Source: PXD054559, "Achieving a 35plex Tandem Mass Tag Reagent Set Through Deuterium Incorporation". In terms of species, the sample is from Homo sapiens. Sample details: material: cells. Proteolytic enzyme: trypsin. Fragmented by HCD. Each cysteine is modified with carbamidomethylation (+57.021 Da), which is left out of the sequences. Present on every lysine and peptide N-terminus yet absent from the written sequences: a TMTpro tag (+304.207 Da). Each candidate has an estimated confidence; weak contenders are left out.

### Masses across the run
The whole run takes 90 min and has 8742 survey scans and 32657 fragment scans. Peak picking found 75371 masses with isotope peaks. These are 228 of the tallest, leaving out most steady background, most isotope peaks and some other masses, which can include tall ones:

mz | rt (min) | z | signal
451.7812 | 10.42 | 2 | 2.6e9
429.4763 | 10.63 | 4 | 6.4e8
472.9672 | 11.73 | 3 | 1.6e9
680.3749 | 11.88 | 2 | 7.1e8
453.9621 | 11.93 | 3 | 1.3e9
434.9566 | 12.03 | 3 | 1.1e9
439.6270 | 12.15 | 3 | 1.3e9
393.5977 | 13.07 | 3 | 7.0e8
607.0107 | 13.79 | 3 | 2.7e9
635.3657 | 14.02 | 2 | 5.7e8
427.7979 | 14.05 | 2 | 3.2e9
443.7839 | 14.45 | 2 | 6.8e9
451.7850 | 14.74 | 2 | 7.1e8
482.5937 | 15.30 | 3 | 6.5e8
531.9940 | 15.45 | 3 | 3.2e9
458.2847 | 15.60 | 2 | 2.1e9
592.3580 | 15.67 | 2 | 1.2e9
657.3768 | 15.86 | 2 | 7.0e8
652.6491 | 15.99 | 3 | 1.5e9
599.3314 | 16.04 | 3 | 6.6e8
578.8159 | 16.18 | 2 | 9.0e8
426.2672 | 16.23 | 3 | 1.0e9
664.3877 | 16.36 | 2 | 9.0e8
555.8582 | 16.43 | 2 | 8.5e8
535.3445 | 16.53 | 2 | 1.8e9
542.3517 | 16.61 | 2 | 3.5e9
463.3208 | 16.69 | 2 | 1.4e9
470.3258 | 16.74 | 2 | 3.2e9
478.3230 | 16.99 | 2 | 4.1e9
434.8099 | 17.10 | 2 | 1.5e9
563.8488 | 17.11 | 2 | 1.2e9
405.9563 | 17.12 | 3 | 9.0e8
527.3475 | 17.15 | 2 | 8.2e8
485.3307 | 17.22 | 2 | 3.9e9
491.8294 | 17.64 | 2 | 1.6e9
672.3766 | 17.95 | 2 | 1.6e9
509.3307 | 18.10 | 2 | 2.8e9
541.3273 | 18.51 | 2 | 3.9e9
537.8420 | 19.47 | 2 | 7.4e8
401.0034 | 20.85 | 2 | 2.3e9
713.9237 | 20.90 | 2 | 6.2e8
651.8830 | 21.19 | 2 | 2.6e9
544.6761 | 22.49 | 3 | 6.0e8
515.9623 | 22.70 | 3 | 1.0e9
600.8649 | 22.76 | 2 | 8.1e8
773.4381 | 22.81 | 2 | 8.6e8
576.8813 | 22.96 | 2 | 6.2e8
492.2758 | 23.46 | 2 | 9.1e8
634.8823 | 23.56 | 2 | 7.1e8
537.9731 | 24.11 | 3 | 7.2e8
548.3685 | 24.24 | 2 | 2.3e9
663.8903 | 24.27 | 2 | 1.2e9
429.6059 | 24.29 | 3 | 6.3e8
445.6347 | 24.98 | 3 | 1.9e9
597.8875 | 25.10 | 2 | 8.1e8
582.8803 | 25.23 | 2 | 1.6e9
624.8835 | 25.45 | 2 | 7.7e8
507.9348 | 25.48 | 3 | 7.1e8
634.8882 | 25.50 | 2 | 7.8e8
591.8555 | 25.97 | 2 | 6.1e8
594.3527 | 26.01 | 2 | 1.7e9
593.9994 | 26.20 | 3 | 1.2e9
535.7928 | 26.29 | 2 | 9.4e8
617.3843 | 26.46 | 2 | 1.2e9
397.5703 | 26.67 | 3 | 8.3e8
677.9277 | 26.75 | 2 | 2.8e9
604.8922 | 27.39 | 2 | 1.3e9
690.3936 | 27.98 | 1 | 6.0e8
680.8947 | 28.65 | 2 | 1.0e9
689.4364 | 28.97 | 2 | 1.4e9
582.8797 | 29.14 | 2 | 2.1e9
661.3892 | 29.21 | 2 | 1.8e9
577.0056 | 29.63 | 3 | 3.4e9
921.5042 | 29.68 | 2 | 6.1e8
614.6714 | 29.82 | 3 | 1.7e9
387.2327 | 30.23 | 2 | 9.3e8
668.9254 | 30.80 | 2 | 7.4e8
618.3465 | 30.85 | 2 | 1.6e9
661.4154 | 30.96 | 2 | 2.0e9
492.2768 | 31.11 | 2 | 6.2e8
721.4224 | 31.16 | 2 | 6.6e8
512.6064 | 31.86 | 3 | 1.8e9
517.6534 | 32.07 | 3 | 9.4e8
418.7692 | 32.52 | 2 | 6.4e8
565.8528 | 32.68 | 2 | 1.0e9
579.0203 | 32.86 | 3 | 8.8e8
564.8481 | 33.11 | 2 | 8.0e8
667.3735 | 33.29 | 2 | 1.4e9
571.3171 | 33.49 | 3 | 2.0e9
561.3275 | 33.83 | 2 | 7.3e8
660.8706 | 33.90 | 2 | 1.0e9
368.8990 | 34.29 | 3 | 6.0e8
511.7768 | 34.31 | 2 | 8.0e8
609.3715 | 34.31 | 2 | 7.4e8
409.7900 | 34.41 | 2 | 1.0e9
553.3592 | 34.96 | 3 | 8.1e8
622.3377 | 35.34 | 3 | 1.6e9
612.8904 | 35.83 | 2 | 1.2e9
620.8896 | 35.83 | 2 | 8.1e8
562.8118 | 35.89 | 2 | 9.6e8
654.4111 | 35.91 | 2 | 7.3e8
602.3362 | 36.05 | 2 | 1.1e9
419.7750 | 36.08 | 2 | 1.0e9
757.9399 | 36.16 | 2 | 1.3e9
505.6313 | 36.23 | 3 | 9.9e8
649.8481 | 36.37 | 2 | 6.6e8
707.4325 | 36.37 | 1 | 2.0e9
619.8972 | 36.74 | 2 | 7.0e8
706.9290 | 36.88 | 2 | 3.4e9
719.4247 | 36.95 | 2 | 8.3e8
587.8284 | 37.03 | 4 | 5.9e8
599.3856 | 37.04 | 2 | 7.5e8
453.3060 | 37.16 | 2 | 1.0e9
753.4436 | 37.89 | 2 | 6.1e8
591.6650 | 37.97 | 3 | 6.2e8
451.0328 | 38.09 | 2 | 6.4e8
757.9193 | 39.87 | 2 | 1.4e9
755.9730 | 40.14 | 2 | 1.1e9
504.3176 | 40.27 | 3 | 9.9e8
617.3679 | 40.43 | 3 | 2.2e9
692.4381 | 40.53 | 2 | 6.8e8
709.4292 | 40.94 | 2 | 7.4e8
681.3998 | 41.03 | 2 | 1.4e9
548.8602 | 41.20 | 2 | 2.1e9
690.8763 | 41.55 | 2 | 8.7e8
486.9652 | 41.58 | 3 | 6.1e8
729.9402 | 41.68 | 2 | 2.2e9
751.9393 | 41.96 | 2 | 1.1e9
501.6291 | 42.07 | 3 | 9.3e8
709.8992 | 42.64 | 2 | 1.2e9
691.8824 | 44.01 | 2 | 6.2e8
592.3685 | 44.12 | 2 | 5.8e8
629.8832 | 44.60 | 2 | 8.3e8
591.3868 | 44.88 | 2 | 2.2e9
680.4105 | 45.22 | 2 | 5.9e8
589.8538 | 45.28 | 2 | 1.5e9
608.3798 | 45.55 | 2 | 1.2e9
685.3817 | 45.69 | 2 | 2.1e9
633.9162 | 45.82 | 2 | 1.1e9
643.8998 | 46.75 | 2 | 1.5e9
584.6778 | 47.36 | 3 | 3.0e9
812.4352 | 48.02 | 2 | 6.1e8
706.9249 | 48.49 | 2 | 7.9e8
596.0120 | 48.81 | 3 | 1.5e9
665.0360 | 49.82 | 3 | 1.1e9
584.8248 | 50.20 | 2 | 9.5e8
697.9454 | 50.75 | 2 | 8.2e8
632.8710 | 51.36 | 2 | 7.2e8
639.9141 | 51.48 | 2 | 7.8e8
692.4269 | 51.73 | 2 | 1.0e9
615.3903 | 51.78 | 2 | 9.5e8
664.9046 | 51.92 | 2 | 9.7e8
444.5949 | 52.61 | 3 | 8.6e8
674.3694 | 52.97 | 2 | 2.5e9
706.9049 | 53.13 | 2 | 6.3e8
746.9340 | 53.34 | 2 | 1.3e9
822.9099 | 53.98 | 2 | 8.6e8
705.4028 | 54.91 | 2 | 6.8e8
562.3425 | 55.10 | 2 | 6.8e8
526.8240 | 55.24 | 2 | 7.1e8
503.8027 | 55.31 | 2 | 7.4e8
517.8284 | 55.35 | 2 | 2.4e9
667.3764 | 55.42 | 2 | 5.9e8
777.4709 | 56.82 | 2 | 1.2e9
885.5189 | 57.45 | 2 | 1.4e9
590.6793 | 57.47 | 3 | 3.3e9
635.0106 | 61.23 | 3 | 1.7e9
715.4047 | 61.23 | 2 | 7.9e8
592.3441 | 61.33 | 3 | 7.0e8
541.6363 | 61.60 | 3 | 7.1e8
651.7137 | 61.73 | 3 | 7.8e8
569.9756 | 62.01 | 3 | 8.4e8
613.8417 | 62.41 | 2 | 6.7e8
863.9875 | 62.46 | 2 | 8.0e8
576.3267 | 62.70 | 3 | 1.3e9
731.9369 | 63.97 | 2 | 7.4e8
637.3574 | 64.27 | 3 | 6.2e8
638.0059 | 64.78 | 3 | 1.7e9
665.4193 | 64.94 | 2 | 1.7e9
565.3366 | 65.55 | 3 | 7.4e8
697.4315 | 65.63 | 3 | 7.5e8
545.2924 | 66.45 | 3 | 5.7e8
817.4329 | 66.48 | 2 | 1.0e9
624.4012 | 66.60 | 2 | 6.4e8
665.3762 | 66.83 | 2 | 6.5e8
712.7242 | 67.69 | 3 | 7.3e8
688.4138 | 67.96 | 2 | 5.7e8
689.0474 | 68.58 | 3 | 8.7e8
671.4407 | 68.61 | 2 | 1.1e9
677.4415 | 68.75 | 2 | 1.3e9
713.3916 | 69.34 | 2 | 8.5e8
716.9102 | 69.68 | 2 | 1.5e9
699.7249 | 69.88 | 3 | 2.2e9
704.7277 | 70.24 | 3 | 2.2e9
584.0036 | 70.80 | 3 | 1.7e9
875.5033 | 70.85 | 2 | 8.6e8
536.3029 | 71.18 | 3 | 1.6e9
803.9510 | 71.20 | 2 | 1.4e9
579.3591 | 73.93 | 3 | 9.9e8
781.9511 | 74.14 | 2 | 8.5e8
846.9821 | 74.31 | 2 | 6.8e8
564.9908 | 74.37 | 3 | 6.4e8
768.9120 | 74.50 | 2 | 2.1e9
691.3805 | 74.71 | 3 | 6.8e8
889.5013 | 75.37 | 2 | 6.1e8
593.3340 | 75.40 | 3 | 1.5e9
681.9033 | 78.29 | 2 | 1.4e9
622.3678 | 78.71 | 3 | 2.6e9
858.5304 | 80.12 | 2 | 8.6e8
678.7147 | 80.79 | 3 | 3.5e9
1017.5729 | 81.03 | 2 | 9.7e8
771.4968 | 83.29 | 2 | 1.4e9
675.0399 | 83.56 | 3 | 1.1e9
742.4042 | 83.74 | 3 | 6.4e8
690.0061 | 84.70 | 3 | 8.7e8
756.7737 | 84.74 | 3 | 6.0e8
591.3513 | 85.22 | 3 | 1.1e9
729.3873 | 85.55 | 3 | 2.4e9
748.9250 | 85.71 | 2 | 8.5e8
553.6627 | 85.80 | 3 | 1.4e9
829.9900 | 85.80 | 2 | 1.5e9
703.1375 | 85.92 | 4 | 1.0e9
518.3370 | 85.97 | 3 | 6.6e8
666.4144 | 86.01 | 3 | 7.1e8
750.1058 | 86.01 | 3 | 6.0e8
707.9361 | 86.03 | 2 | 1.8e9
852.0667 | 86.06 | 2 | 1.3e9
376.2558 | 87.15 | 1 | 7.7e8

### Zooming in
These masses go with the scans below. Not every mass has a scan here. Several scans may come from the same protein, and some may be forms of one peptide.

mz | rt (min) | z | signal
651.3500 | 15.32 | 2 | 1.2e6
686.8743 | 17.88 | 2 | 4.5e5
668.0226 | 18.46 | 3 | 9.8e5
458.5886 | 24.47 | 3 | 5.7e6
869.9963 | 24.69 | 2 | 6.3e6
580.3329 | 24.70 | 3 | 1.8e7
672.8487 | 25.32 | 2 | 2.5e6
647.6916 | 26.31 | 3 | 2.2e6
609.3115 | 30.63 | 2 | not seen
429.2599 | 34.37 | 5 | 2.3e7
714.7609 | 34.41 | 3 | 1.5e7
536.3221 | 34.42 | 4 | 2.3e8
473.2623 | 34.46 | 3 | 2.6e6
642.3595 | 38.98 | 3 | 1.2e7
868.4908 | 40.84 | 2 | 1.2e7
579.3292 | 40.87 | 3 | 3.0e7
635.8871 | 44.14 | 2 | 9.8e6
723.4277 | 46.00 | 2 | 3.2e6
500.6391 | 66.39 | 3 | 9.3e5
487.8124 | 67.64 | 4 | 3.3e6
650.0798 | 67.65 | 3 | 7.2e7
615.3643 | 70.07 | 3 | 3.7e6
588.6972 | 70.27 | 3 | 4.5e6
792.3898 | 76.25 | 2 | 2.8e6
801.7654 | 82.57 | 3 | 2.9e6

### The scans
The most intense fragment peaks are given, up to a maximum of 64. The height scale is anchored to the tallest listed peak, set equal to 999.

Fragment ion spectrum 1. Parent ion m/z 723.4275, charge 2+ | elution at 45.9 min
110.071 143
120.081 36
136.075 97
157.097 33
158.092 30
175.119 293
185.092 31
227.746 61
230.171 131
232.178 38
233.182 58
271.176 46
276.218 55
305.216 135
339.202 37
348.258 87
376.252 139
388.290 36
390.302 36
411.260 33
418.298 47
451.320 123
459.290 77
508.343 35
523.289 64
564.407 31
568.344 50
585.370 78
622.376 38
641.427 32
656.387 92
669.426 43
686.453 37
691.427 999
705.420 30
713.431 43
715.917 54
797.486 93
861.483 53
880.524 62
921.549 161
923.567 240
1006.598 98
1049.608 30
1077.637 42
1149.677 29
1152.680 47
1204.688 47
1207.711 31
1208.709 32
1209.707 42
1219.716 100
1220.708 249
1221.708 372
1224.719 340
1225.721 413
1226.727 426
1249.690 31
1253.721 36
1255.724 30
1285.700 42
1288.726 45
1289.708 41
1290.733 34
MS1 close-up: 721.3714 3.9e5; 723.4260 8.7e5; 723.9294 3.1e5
Assignments:
175.119 → y_1 +R
585.370 → y_5
713.431 → y_6 +Q
923.567 → y_8 +PL
376.252 → b_1 +A
523.289 → b_2 +M[+15.9949]
861.483 → b_5 +PLQ
158.092 → y_1-NH3
271.176 → y_2-NH3
568.344 → y_5-NH3
1006.598 → y_9-CH4SO
459.290 → b_2-CH4SO
669.426 → b_4-CH4SO
797.486 → b_5-CH4SO
1253.721 → b_9-H2O
348.258 → a_1
691.427 → parent-CH4SO 2+
305.216 → intact tag
Peptide call: AM[+15.9949]PLQPSILR, probability 0.99

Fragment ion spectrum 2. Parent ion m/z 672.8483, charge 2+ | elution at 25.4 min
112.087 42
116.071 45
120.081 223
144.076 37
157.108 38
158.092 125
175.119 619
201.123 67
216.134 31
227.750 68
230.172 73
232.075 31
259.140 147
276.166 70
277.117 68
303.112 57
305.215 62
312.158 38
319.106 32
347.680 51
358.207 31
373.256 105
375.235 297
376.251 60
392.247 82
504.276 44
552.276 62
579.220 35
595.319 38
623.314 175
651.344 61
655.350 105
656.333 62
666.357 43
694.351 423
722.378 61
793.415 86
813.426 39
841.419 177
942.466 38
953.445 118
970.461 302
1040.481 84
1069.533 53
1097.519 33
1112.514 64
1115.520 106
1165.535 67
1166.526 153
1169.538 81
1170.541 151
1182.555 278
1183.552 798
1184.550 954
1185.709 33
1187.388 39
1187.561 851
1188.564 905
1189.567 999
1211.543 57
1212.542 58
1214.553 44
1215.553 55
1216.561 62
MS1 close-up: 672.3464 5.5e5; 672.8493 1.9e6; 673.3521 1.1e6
Assignments:
175.119 → y_1 +R
276.166 → y_2 +T
375.235 → y_3 +V
504.276 → y_4 +E
651.344 → y_5 +F
722.378 → y_6 +A
793.415 → y_7 +A
953.445 → y_8 +C
392.247 → b_1 +S
552.276 → b_2 +C
623.314 → b_3 +A
694.351 → b_4 +A
841.419 → b_5 +F
970.461 → b_6 +E
1069.533 → b_7 +V
157.108 → y_1-H2O
158.092 → y_1-NH3
259.140 → y_2-NH3
358.207 → y_3-NH3
595.319 → a_3
666.357 → a_4
813.426 → a_5
942.466 → a_6
303.112 → internal CAA
112.087 → Imm-R-NH3
120.081 → Imm-F
305.215 → intact tag
Peptide call: SCAAFEVTR, probability 0.99

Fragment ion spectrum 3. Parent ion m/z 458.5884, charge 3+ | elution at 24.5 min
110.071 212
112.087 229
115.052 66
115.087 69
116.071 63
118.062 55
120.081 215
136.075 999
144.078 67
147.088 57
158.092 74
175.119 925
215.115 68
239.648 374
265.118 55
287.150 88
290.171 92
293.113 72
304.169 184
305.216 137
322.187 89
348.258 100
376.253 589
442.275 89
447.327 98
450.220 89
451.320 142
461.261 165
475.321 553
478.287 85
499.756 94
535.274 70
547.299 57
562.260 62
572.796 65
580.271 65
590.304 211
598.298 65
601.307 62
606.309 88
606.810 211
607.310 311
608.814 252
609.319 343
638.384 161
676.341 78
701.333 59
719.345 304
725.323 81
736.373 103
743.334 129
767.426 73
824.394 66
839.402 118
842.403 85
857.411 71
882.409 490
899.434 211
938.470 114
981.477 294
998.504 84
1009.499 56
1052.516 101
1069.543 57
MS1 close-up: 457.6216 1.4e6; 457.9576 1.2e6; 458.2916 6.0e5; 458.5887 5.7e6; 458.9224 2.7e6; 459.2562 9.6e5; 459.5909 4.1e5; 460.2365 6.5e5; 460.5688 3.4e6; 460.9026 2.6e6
Assignments:
175.119 → y_1 +R
478.287 → y_3 +FR
239.648 → y_3 2+
304.169 → y_4 2+ +E
736.373 → y_5 +E
899.434 → y_6 +Y
450.220 → y_6 2+
998.504 → y_7 +V
499.756 → y_7 2+
376.253 → b_1 +A
475.321 → b_2 +V
638.384 → b_3 +Y
767.426 → b_4 +E
158.092 → y_1-NH3
461.261 → y_3-NH3
590.304 → y_4-NH3
719.345 → y_5-NH3
882.409 → y_6-NH3
981.477 → y_7-NH3
348.258 → a_1
447.327 → a_2
265.118 → internal YE-CO
293.113 → internal YE
562.260 → internal EEFR
112.087 → Imm-R-NH3
120.081 → Imm-F
136.075 → Imm-Y
305.216 → intact tag
Peptide call: AVYEEFRR, probability 0.99

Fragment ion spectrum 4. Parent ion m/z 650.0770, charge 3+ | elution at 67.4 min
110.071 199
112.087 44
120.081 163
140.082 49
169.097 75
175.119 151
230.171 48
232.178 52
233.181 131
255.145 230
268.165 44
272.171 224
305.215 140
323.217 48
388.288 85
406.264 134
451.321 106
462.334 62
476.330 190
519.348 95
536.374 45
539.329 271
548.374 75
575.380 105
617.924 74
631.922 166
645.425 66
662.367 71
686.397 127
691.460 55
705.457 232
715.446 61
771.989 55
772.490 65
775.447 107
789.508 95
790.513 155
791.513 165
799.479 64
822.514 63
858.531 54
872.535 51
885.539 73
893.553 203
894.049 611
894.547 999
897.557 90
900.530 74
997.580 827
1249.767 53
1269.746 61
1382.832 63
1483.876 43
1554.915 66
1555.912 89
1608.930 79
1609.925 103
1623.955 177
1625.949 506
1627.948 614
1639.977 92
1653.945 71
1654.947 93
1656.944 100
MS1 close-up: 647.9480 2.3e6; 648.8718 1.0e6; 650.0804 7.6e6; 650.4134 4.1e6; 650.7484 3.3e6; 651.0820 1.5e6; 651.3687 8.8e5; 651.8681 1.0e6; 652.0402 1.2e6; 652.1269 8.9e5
Assignments:
175.119 → y_1 +R
272.171 → y_2 +P
539.329 → y_5 +PAV
686.397 → y_6 +F
799.479 → y_7 +L
900.530 → y_8 +T
997.580 → y_9 +P
715.446 → y_10 2+ +K
771.989 → y_11 2+ +L
406.264 → b_1 +T
519.348 → b_2 +L
476.330 → b_3 2+ +K
575.380 → b_5 2+ +PT
631.922 → b_6 2+ +L
705.457 → b_7 2+ +F
789.508 → b_9 2+ +PA
255.145 → y_2-NH3
268.165 → internal PAV
112.087 → Imm-R-NH3
120.081 → Imm-F
305.215 → intact tag
772.490 → y_11 2+ iso1
Peptide call: TLKPTLFPAVPR, probability 0.99

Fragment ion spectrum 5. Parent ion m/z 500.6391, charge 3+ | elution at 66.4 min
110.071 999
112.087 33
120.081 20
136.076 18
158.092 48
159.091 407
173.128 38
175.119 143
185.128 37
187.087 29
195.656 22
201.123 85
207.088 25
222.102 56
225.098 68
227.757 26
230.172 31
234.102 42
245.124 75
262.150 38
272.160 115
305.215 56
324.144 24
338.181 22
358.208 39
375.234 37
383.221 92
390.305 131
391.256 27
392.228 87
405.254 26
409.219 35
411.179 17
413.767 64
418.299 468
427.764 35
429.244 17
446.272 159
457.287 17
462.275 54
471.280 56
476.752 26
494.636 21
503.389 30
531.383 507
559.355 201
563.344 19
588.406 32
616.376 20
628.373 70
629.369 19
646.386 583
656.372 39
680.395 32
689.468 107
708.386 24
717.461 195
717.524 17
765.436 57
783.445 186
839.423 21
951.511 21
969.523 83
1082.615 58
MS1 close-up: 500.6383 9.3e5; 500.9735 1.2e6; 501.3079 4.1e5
Assignments:
175.119 → y_1 +R
262.150 → y_2 +S
375.234 → y_3 +L
446.272 → y_4 +A
559.355 → y_5 +L
646.386 → y_6 +S
783.445 → y_7 +H
392.228 → y_7 2+
969.523 → y_8 +W
1082.615 → y_9 +L
418.299 → b_1 +I
531.383 → b_2 +L
717.461 → b_3 +W
427.764 → b_4 2+ +H
471.280 → b_5 2+ +S
563.344 → b_7 2+ +LA
158.092 → y_1-NH3
245.124 → y_2-NH3
358.208 → y_3-NH3
429.244 → y_4-NH3
628.373 → y_6-H2O
765.436 → y_7-H2O
383.221 → y_7-H2O 2+
951.511 → y_8-H2O
476.752 → y_8-NH3 2+
462.275 → b_5-H2O 2+
390.305 → a_1
503.389 → a_2
689.468 → a_3
494.636 → parent-H2O 3+
173.128 → internal SL-CO
185.128 → internal LA
201.123 → internal SL
207.088 → internal HS-H2O
225.098 → internal HS
272.160 → internal SLA
324.144 → internal WH
338.181 → internal HSL
409.219 → internal HSLA
411.179 → internal WHS
110.071 → Imm-H
112.087 → Imm-R-NH3
159.091 → Imm-W
305.215 → intact tag
Peptide call: ILWHSLALSR, probability 0.99

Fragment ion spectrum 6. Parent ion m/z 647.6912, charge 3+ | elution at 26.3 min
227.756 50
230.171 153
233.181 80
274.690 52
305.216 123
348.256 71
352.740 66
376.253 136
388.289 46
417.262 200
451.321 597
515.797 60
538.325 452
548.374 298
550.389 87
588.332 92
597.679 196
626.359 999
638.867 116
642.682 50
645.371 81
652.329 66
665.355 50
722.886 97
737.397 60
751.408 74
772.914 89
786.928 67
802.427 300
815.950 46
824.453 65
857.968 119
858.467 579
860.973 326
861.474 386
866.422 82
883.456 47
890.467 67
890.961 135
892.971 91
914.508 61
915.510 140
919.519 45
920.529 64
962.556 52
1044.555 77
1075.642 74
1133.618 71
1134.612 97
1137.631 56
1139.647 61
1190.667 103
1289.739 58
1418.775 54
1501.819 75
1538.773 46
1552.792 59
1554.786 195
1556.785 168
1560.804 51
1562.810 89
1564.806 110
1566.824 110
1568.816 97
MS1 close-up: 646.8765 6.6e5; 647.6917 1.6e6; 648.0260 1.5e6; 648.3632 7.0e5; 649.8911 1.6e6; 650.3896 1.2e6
Assignments:
451.321 → y_1 +K
548.374 → y_2 +P
274.690 → y_2 2+
352.740 → y_3 2+ +R
417.262 → y_4 2+ +E
962.556 → y_5 +E
1075.642 → y_6 +I
538.325 → y_6 2+
1190.667 → y_7 +D
1289.739 → y_8 +V
645.371 → y_8 2+
1418.775 → y_9 +E
376.253 → b_1 +A
652.329 → b_3 +M[+15.9949]E
751.408 → b_4 +V
866.422 → b_5 +D
1501.819 → y_10-CH4SO
588.332 → b_3-CH4SO
802.427 → b_5-CH4SO
915.510 → b_6-CH4SO
1044.555 → b_7-CH4SO
348.256 → a_1
626.359 → parent-CH4SO 3+
305.216 → intact tag
Peptide call: AM[+15.9949]EVDIEERPK, probability 0.99

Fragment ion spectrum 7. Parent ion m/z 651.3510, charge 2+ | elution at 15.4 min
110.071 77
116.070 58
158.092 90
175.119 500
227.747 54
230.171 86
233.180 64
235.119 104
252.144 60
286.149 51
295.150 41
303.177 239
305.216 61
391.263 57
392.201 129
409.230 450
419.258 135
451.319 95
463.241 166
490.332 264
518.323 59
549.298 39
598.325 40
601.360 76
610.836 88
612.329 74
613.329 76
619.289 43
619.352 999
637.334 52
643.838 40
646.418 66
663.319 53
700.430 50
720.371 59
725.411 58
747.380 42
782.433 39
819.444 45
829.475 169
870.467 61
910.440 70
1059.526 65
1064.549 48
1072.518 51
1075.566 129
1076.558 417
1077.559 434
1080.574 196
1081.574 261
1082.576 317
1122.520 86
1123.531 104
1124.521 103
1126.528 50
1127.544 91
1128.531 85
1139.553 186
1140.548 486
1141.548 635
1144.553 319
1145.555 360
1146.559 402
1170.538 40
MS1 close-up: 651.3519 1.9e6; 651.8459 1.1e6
Assignments:
175.119 → y_1 +R
409.230 → y_3 +PH
637.334 → y_5 +VE
419.258 → b_1 +N
518.323 → b_2 +V
158.092 → y_1-NH3
295.150 → y_2-NH3
392.201 → y_3-NH3
819.444 → y_7-CH4SO
601.360 → b_3-CH4SO
700.430 → b_4-CH4SO
829.475 → b_5-CH4SO
391.263 → a_1
490.332 → a_2
619.352 → parent-CH4SO 2+
110.071 → Imm-H
305.216 → intact tag
Peptide call: NVM[+15.9949]VEPHR, probability 0.98

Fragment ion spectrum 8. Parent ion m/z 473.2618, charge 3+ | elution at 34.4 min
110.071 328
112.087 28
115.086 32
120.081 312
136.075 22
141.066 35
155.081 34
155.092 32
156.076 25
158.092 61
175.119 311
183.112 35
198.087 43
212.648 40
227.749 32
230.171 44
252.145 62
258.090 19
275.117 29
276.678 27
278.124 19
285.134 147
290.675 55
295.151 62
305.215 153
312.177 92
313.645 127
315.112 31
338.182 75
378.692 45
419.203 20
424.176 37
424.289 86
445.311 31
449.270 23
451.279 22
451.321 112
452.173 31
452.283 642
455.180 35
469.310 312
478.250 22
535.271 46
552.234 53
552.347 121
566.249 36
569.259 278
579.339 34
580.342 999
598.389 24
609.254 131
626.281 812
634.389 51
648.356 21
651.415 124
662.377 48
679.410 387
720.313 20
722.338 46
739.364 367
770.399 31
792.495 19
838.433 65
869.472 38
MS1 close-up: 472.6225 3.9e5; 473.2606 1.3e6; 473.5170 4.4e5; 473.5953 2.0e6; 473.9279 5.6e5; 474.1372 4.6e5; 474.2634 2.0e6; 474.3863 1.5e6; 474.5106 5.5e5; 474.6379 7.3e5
Assignments:
175.119 → y_1 +R
312.177 → y_2 +H
569.259 → y_4 +PC
285.134 → y_4 2+
626.281 → y_5 +G
313.645 → y_5 2+
739.364 → y_6 +L
838.433 → y_7 +V
452.283 → b_1 +F
580.342 → b_2 +Q
679.410 → b_3 +V
792.495 → b_4 +L
158.092 → y_1-NH3
295.151 → y_2-NH3
455.180 → y_3-NH3
552.234 → y_4-NH3
609.254 → y_5-NH3
722.338 → y_6-NH3
662.377 → b_3-NH3
424.289 → a_1
552.347 → a_2
651.415 → a_3
155.081 → internal GP
258.090 → internal PC
315.112 → internal GPC
452.173 → internal GPCH
110.071 → Imm-H
112.087 → Imm-R-NH3
120.081 → Imm-F
305.215 → intact tag
Peptide call: FQVLGPCHR, probability 0.99

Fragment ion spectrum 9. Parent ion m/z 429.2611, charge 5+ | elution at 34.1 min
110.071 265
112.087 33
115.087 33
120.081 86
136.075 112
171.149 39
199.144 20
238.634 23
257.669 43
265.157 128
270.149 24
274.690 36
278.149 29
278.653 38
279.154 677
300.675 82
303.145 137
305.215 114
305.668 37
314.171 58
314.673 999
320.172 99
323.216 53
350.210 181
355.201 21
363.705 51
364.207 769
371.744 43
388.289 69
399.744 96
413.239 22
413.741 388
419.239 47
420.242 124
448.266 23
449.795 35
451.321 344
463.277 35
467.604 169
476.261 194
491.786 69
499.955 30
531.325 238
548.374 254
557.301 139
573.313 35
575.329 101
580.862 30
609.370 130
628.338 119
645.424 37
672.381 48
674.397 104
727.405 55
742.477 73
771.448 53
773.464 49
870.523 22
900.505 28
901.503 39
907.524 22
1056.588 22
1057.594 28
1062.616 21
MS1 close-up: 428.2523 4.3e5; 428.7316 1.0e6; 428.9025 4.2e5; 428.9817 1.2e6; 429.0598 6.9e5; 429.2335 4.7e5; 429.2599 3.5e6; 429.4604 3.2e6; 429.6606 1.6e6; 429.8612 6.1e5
Assignments:
451.321 → y_1 +K
548.374 → y_2 +P
274.690 → y_2 2+
645.424 → y_3 +P
323.216 → y_3 2+
742.477 → y_4 +P
371.744 → y_4 2+
449.795 → y_5 2+ +R
531.325 → y_6 2+ +Y
580.862 → y_7 2+ +V
609.370 → y_8 2+ +G
420.242 → b_1 +D
557.301 → b_2 +H
279.154 → b_2 2+
628.338 → b_3 +A
314.673 → b_3 2+
727.405 → b_4 +V
364.207 → b_4 2+
413.741 → b_5 2+ +V
463.277 → b_6 2+ +V
491.786 → b_7 2+ +G
467.604 → b_10 3+ +VYR
499.955 → b_11 3+ +P
270.149 → b_2-H2O 2+
305.668 → b_3-H2O 2+
355.201 → b_4-H2O 2+
171.149 → internal VV-CO
199.144 → internal VV
320.172 → internal YR
419.239 → internal VYR
448.266 → internal RPPP
476.261 → internal GVYR
110.071 → Imm-H
112.087 → Imm-R-NH3
136.075 → Imm-Y
305.215 → intact tag
Peptide call: DHAVVVGVYRPPPK, probability 0.99

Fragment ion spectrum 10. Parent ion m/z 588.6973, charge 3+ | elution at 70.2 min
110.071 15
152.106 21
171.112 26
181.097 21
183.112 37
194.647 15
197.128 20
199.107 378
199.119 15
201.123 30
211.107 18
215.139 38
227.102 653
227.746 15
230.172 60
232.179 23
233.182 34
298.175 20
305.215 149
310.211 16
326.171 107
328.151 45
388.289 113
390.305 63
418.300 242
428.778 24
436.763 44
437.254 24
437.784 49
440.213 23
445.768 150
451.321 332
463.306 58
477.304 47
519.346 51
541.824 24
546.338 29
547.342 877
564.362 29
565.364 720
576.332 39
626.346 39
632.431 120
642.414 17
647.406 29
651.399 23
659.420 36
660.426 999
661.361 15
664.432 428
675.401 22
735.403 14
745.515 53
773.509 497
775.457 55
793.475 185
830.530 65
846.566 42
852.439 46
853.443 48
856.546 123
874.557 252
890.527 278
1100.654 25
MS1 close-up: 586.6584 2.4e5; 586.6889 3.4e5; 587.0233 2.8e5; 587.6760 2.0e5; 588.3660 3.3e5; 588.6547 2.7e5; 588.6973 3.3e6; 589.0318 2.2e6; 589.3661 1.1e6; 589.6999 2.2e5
Assignments:
451.321 → y_1 +K
565.364 → y_2 +N
664.432 → y_3 +V
793.475 → y_4 +E
890.527 → y_5 +P
445.768 → y_5 2+
418.300 → b_1 +I
547.342 → b_2 +E
660.426 → b_3 +I
773.509 → b_4 +L
874.557 → b_5 +T
1100.654 → b_7 +PE
647.406 → y_3-NH3
775.457 → y_4-H2O
436.763 → y_5-H2O 2+
437.254 → y_5-NH3 2+
642.414 → b_3-H2O
856.546 → b_5-H2O
390.305 → a_1
519.346 → a_2
632.431 → a_3
745.515 → a_4
846.566 → a_5
171.112 → internal TP-CO
181.097 → internal TP-H2O
197.128 → internal LT-H2O
199.107 → internal TP
215.139 → internal LT
227.102 → internal PE
326.171 → internal PEV
328.151 → internal TPE
440.213 → internal PEVN
305.215 → intact tag
Peptide call: IEILTPEVNK, probability 0.99

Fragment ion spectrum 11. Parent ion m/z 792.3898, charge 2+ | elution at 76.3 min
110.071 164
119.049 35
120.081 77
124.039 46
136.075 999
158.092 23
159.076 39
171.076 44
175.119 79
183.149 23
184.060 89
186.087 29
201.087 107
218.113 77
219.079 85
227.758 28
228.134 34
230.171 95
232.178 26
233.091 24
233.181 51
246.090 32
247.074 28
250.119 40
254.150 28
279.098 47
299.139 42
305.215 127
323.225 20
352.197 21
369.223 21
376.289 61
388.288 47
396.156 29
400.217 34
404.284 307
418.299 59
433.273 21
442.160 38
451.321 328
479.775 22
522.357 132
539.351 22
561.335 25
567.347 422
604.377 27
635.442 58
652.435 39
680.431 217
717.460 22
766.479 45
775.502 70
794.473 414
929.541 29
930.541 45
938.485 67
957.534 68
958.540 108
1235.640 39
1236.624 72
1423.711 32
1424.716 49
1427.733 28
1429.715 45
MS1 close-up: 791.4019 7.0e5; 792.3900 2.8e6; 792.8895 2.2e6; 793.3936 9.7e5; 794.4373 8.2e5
Assignments: no assignments
Peptide call: no reliable match

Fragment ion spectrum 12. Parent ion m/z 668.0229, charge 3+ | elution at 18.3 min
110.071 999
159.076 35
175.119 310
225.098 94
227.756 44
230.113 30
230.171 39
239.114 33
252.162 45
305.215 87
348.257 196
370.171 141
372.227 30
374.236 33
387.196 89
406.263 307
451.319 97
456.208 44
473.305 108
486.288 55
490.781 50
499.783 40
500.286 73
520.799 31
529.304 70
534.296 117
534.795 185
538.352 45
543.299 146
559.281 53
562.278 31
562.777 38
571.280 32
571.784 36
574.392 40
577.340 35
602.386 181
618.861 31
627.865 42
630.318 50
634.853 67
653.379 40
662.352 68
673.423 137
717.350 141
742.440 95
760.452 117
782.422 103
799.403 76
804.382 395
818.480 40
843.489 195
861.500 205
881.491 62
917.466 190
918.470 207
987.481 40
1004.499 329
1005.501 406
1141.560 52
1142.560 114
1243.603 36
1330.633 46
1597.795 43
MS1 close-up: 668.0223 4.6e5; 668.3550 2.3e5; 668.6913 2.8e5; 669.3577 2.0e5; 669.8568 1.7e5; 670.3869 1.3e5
Assignments:
175.119 → y_1 +R
387.196 → y_3 +PD
559.281 → y_5 +AT
630.318 → y_6 +A
717.350 → y_7 +S
804.382 → y_8 +S
917.466 → y_9 +I
1004.499 → y_10 +S
1141.560 → y_11 +H
571.280 → y_11 2+
406.263 → b_1 +T
602.386 → b_3 +PV
673.423 → b_4 +A
760.452 → b_5 +S
861.500 → b_6 +T
499.783 → b_7 2+ +H
543.299 → b_8 2+ +S
370.171 → y_3-NH3
987.481 → y_10-NH3
562.278 → y_11-H2O 2+
562.777 → y_11-NH3 2+
742.440 → b_5-H2O
843.489 → b_6-H2O
490.781 → b_7-H2O 2+
534.296 → b_8-H2O 2+
574.392 → a_3
662.352 → parent-NH3 3+
159.076 → internal AS
225.098 → internal HS
230.113 → internal SAA
239.114 → internal TH
110.071 → Imm-H
305.215 → intact tag
571.784 → y_11 2+ iso1
918.470 → y_9 iso1
1005.501 → y_10 iso1
Peptide call: TPVASTHSISSAATPDR, probability 0.99

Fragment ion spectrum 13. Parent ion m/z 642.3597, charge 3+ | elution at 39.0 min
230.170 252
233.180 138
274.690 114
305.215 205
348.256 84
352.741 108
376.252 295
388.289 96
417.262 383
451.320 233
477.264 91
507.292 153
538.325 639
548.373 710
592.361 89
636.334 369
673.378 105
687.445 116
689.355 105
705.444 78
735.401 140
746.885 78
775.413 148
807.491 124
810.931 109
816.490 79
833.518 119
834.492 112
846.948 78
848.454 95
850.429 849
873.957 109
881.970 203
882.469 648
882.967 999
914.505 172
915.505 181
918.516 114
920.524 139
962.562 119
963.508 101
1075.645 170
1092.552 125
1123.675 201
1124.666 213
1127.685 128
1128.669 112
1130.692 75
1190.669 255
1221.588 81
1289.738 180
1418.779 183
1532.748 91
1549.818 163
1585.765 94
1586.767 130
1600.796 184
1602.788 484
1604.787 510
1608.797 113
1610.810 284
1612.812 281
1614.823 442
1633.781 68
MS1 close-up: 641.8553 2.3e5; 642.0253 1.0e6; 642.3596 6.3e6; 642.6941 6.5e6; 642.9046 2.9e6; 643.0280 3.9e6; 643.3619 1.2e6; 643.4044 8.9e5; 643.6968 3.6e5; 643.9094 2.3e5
Relative to scan 6, this peptide measures about 15.99 Da lighter. The peaks in common include that scan's y_3 2+, y_4 2+, y_5, y_6, y_6 2+, y_7, y_8 and y_9. Shifted by that mass: scan 6's b_3 to 636.334, b_4 to 735.401, b_5 to 850.429.
Assignments:
451.320 → y_1 +K
548.373 → y_2 +P
274.690 → y_2 2+
352.741 → y_3 2+ +R
833.518 → y_4 +E
417.262 → y_4 2+
962.562 → y_5 +E
1075.645 → y_6 +I
538.325 → y_6 2+
1190.669 → y_7 +D
1289.738 → y_8 +V
1418.779 → y_9 +E
1549.818 → y_10 +M
775.413 → y_10 2+
376.252 → b_1 +A
507.292 → b_2 +M
636.334 → b_3 +E
735.401 → b_4 +V
850.429 → b_5 +D
963.508 → b_6 +I
1092.552 → b_7 +E
1221.588 → b_8 +E
689.355 → b_9 2+ +R
687.445 → y_3-NH3
816.490 → y_4-NH3
348.256 → a_1
305.215 → intact tag
Peptide call: AMEVDIEERPK, probability 0.99

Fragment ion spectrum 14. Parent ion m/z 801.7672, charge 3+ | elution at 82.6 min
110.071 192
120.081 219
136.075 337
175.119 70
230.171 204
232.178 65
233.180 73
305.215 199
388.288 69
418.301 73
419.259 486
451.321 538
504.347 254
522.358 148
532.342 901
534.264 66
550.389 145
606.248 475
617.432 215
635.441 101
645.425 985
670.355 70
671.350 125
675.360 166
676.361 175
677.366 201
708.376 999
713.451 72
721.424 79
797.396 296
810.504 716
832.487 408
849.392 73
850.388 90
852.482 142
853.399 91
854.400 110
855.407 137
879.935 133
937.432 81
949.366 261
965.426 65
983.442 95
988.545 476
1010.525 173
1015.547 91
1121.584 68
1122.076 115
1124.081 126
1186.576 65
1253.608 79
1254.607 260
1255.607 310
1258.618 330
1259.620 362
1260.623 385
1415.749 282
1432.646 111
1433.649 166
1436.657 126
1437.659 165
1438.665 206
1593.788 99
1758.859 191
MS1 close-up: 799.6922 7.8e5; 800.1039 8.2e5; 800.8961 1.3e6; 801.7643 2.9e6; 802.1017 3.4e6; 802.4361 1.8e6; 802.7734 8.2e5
Assignments:
451.321 → y_1 +K
550.389 → y_2 +V
713.451 → y_3 +Y
810.504 → y_4 +P
1415.749 → y_10
708.376 → y_10 2+
1758.859 → y_13 +PMD
879.935 → y_13 2+
419.259 → b_1 +N
532.342 → b_2 +L
645.425 → b_3 +I
988.545 → b_6 +PMD
1593.788 → b_12
504.347 → a_2
617.432 → a_3
606.248 → internal PNGLSD[+21.9819]
136.075 → Imm-Y
305.215 → intact tag
Peptide call: NLIPMDPNGLSDPYVK and a sodium ion in place of a proton (+21.982 Da), position not fixed by the fragments, probability 0.90

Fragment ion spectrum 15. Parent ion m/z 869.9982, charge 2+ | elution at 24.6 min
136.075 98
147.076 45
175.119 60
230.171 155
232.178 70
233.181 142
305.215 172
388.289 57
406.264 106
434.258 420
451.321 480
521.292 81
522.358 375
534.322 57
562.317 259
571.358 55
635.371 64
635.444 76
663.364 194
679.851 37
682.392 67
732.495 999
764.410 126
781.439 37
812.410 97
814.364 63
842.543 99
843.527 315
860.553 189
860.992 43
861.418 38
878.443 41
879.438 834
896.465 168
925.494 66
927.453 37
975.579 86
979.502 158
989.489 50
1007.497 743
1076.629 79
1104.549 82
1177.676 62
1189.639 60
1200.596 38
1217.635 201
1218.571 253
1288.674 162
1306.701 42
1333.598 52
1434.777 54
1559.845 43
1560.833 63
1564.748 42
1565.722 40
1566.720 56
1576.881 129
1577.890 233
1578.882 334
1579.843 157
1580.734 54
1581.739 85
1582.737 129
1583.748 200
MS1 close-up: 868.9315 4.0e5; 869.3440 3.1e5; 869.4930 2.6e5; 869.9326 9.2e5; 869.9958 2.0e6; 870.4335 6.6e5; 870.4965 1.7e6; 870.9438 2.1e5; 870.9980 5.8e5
Assignments:
451.321 → y_1 +K
522.358 → y_2 +A
635.444 → y_3 +L
732.495 → y_4 +P
860.553 → y_5 +Q
975.579 → y_6 +D
1076.629 → y_7 +T
1177.676 → y_8 +T
434.258 → b_1 +E
562.317 → b_2 +Q
663.364 → b_3 +T
764.410 → b_4 +T
879.438 → b_5 +D
1007.497 → b_6 +Q
1104.549 → b_7 +P
1217.635 → b_8 +L
1288.674 → b_9 +A
843.527 → y_5-NH3
989.489 → b_6-H2O
406.264 → a_1
534.322 → a_2
635.371 → a_3
979.502 → a_6
1189.639 → a_8
860.992 → parent-H2O 2+
305.215 → intact tag
Peptide call: EQTTDQPLAK, probability 0.99
Probable co-eluting peptide: TDYQLYASGSSSR (2+), giving y_1 175.119, b_2 521.292, b_4 812.410, b_5 925.494, y_9 927.453, y_11 1218.571, y_12 1333.598, b_12 1564.748

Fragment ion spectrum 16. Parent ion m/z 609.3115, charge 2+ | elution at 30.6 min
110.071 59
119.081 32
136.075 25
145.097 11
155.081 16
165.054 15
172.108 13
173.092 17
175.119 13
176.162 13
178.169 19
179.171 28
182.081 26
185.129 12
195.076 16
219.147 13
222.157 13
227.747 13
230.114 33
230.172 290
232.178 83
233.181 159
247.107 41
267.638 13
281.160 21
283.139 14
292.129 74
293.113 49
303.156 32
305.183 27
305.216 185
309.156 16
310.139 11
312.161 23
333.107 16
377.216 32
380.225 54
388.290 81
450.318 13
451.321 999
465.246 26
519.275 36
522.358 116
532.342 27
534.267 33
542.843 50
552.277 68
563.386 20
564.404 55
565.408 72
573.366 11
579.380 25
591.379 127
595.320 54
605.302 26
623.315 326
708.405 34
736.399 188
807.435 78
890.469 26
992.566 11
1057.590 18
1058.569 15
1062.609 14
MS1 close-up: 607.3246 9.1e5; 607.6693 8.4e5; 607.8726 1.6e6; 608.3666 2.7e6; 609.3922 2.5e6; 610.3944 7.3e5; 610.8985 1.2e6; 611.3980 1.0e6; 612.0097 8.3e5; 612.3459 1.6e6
Assignments:
182.081 → y_1 +Y
310.139 → y_2 +Q
465.246 → b_1 +C
552.277 → b_2 +S
623.315 → b_3 +A
736.399 → b_4 +L
807.435 → b_5 +A
292.129 → y_2-H2O
293.113 → y_2-NH3
534.267 → b_2-H2O
605.302 → b_3-H2O
890.469 → b_6-H2O
708.405 → a_4
136.075 → Imm-Y
305.216 → intact tag
Peptide call: CSALATQY, probability 0.99

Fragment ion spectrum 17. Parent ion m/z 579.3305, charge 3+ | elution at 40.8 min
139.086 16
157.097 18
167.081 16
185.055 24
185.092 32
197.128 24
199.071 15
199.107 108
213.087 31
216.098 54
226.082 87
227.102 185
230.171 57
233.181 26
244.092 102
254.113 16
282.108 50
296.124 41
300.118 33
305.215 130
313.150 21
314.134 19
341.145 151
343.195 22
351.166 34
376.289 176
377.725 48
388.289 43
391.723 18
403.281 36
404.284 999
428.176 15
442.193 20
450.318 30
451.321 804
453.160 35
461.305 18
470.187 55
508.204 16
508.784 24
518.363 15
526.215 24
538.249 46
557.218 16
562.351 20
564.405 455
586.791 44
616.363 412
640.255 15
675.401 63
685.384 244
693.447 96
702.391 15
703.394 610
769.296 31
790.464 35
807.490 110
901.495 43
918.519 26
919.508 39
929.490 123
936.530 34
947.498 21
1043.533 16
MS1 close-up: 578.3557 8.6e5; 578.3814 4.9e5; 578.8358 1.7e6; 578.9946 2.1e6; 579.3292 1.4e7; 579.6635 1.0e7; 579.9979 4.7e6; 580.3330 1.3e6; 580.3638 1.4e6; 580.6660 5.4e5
Assignments:
451.321 → y_1 +K
564.405 → y_2 +L
693.447 → y_3 +E
807.490 → y_4 +N
936.530 → y_5 +E
404.284 → b_1 +V
616.363 → b_3 +PD
703.394 → b_4 +S
929.490 → b_6 +PE
1043.533 → b_7 +N
790.464 → y_4-NH3
918.519 → y_5-H2O
919.508 → y_5-NH3
508.784 → y_6-NH3 2+
685.384 → b_4-H2O
376.289 → a_1
675.401 → a_4
901.495 → a_6
157.097 → internal SP-CO
167.081 → internal SP-H2O
185.092 → internal SP
199.107 → internal PE-CO
213.087 → internal PD
216.098 → internal EN-CO
226.082 → internal EN-H2O
227.102 → internal PE
244.092 → internal EN
282.108 → internal PDS-H2O
296.124 → internal SPE-H2O
300.118 → internal PDS
314.134 → internal SPE
341.145 → internal PEN
428.176 → internal SPEN
470.187 → internal PENE
526.215 → internal PDSPE
640.255 → internal PDSPEN
305.215 → intact tag
Peptide call: VPDSPENELK, probability 0.99

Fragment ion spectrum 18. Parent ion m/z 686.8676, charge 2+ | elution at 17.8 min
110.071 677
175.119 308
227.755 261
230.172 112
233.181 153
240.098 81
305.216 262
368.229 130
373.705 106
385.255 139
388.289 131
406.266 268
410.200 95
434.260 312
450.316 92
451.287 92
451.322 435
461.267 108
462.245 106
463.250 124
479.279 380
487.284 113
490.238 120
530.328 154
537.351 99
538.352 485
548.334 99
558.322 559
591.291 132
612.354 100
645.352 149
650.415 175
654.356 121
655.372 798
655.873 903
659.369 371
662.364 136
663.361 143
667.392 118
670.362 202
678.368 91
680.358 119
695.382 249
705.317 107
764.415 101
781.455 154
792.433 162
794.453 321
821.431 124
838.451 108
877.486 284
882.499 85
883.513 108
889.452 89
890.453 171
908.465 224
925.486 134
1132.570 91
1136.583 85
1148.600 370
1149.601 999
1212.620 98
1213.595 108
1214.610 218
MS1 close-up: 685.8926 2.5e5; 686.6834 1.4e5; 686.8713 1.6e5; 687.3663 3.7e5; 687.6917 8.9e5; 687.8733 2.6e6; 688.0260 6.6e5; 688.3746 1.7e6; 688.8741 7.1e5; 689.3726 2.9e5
Assignments: no assignments
Peptide call: no peptide assigned

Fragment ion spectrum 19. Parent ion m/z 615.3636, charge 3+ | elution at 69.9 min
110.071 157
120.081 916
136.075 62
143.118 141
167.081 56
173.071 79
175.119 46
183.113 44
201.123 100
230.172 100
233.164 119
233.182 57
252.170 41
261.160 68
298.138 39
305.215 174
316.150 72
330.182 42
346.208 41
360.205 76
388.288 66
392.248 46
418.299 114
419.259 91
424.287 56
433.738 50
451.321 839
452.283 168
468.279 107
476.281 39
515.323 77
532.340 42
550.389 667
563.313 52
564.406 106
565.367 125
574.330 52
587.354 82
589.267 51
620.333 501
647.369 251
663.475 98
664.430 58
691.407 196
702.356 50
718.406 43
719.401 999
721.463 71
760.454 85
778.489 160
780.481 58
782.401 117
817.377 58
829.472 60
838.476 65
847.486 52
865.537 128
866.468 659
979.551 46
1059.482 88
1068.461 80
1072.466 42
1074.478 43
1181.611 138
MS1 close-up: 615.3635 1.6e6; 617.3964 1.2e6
Assignments:
451.321 → y_1 +K
550.389 → y_2 +V
663.475 → y_3 +I
778.489 → y_4 +D
865.537 → y_5 +S
419.259 → b_1 +N
476.281 → b_2 +G
563.313 → b_3 +S
620.333 → b_4 +G
719.401 → b_5 +V
866.468 → b_6 +F
979.551 → b_7 +I
1181.611 → b_9 +SD
691.407 → a_5
838.476 → a_6
183.113 → internal IS-H2O
201.123 → internal IS
233.164 → internal FI-CO
261.160 → internal FI
298.138 → internal ISD-H2O
316.150 → internal ISD
120.081 → Imm-F
305.215 → intact tag
Peptide call: NGSGVFISDIVK, probability 0.99

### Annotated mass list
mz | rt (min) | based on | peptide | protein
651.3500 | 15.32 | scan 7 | NVM[+15.9949]VEPHR | FBL
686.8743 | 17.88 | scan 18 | no label | -
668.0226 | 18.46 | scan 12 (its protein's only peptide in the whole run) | TPVASTHSISSAATPDR | MARK3 (rests on one peptide)
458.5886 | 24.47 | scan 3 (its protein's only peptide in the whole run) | AVYEEFRR | HERC5 (rests on one peptide)
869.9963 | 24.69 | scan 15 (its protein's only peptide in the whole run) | EQTTDQPLAK | MALT1 (rests on one peptide)
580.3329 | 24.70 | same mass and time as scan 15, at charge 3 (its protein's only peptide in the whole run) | EQTTDQPLAK | MALT1 (rests on one peptide)
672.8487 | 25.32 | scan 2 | SCAAFEVTR | MOCOS
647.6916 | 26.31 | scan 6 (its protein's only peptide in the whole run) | AM[+15.9949]EVDIEERPK | NOP16 (rests on one peptide)
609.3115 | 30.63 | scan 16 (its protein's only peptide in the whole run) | CSALATQY | CHCHD3 (rests on one peptide)
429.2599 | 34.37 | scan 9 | DHAVVVGVYRPPPK | FBL
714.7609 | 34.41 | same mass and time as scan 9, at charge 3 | DHAVVVGVYRPPPK | FBL
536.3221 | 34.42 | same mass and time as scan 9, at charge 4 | DHAVVVGVYRPPPK | FBL
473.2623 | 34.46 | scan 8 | FQVLGPCHR | MOCOS
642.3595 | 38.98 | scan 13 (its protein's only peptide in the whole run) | AMEVDIEERPK | NOP16 (rests on one peptide)
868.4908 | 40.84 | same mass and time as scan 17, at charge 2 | VPDSPENELK | PATJ
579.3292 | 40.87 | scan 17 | VPDSPENELK | PATJ
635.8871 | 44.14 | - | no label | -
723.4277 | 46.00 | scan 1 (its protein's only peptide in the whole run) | AM[+15.9949]PLQPSILR | POLD2 (rests on one peptide)
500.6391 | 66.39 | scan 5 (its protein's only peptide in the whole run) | ILWHSLALSR | BBS5 (rests on one peptide)
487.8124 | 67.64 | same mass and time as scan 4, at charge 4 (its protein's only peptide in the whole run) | TLKPTLFPAVPR | ACSL5 (rests on one peptide)
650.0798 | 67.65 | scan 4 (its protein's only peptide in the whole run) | TLKPTLFPAVPR | ACSL5 (rests on one peptide)
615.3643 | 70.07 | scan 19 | NGSGVFISDIVK | PATJ
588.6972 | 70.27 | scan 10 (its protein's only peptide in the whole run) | IEILTPEVNK | PRPF18 (rests on one peptide)
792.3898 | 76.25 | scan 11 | no label | -
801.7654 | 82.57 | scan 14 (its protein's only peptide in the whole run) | NLIPMDPNGLSDPYVK + a sodium ion in place of a proton (+21.982 Da) (site open) | PRKCA (or a close relative) (rests on one peptide)

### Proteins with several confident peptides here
- Scans 2 and 8: 2 peptides of Molybdenum cofactor sulfurase (MOCOS, Q96EN8). These scans cover residues 594-602 and 802-810 of its 888 residues.
- Scans 7 and 9: 2 peptides of rRNA 2'-O-methyltransferase fibrillarin (FBL, P22087). These scans cover residues 85-92 and 305-318 of its 321 residues.
- Scans 17 and 19: 2 peptides of InaD-like protein (PATJ, Q8NI35). These scans cover residues 519-528 and 1553-1564 of its 1801 residues.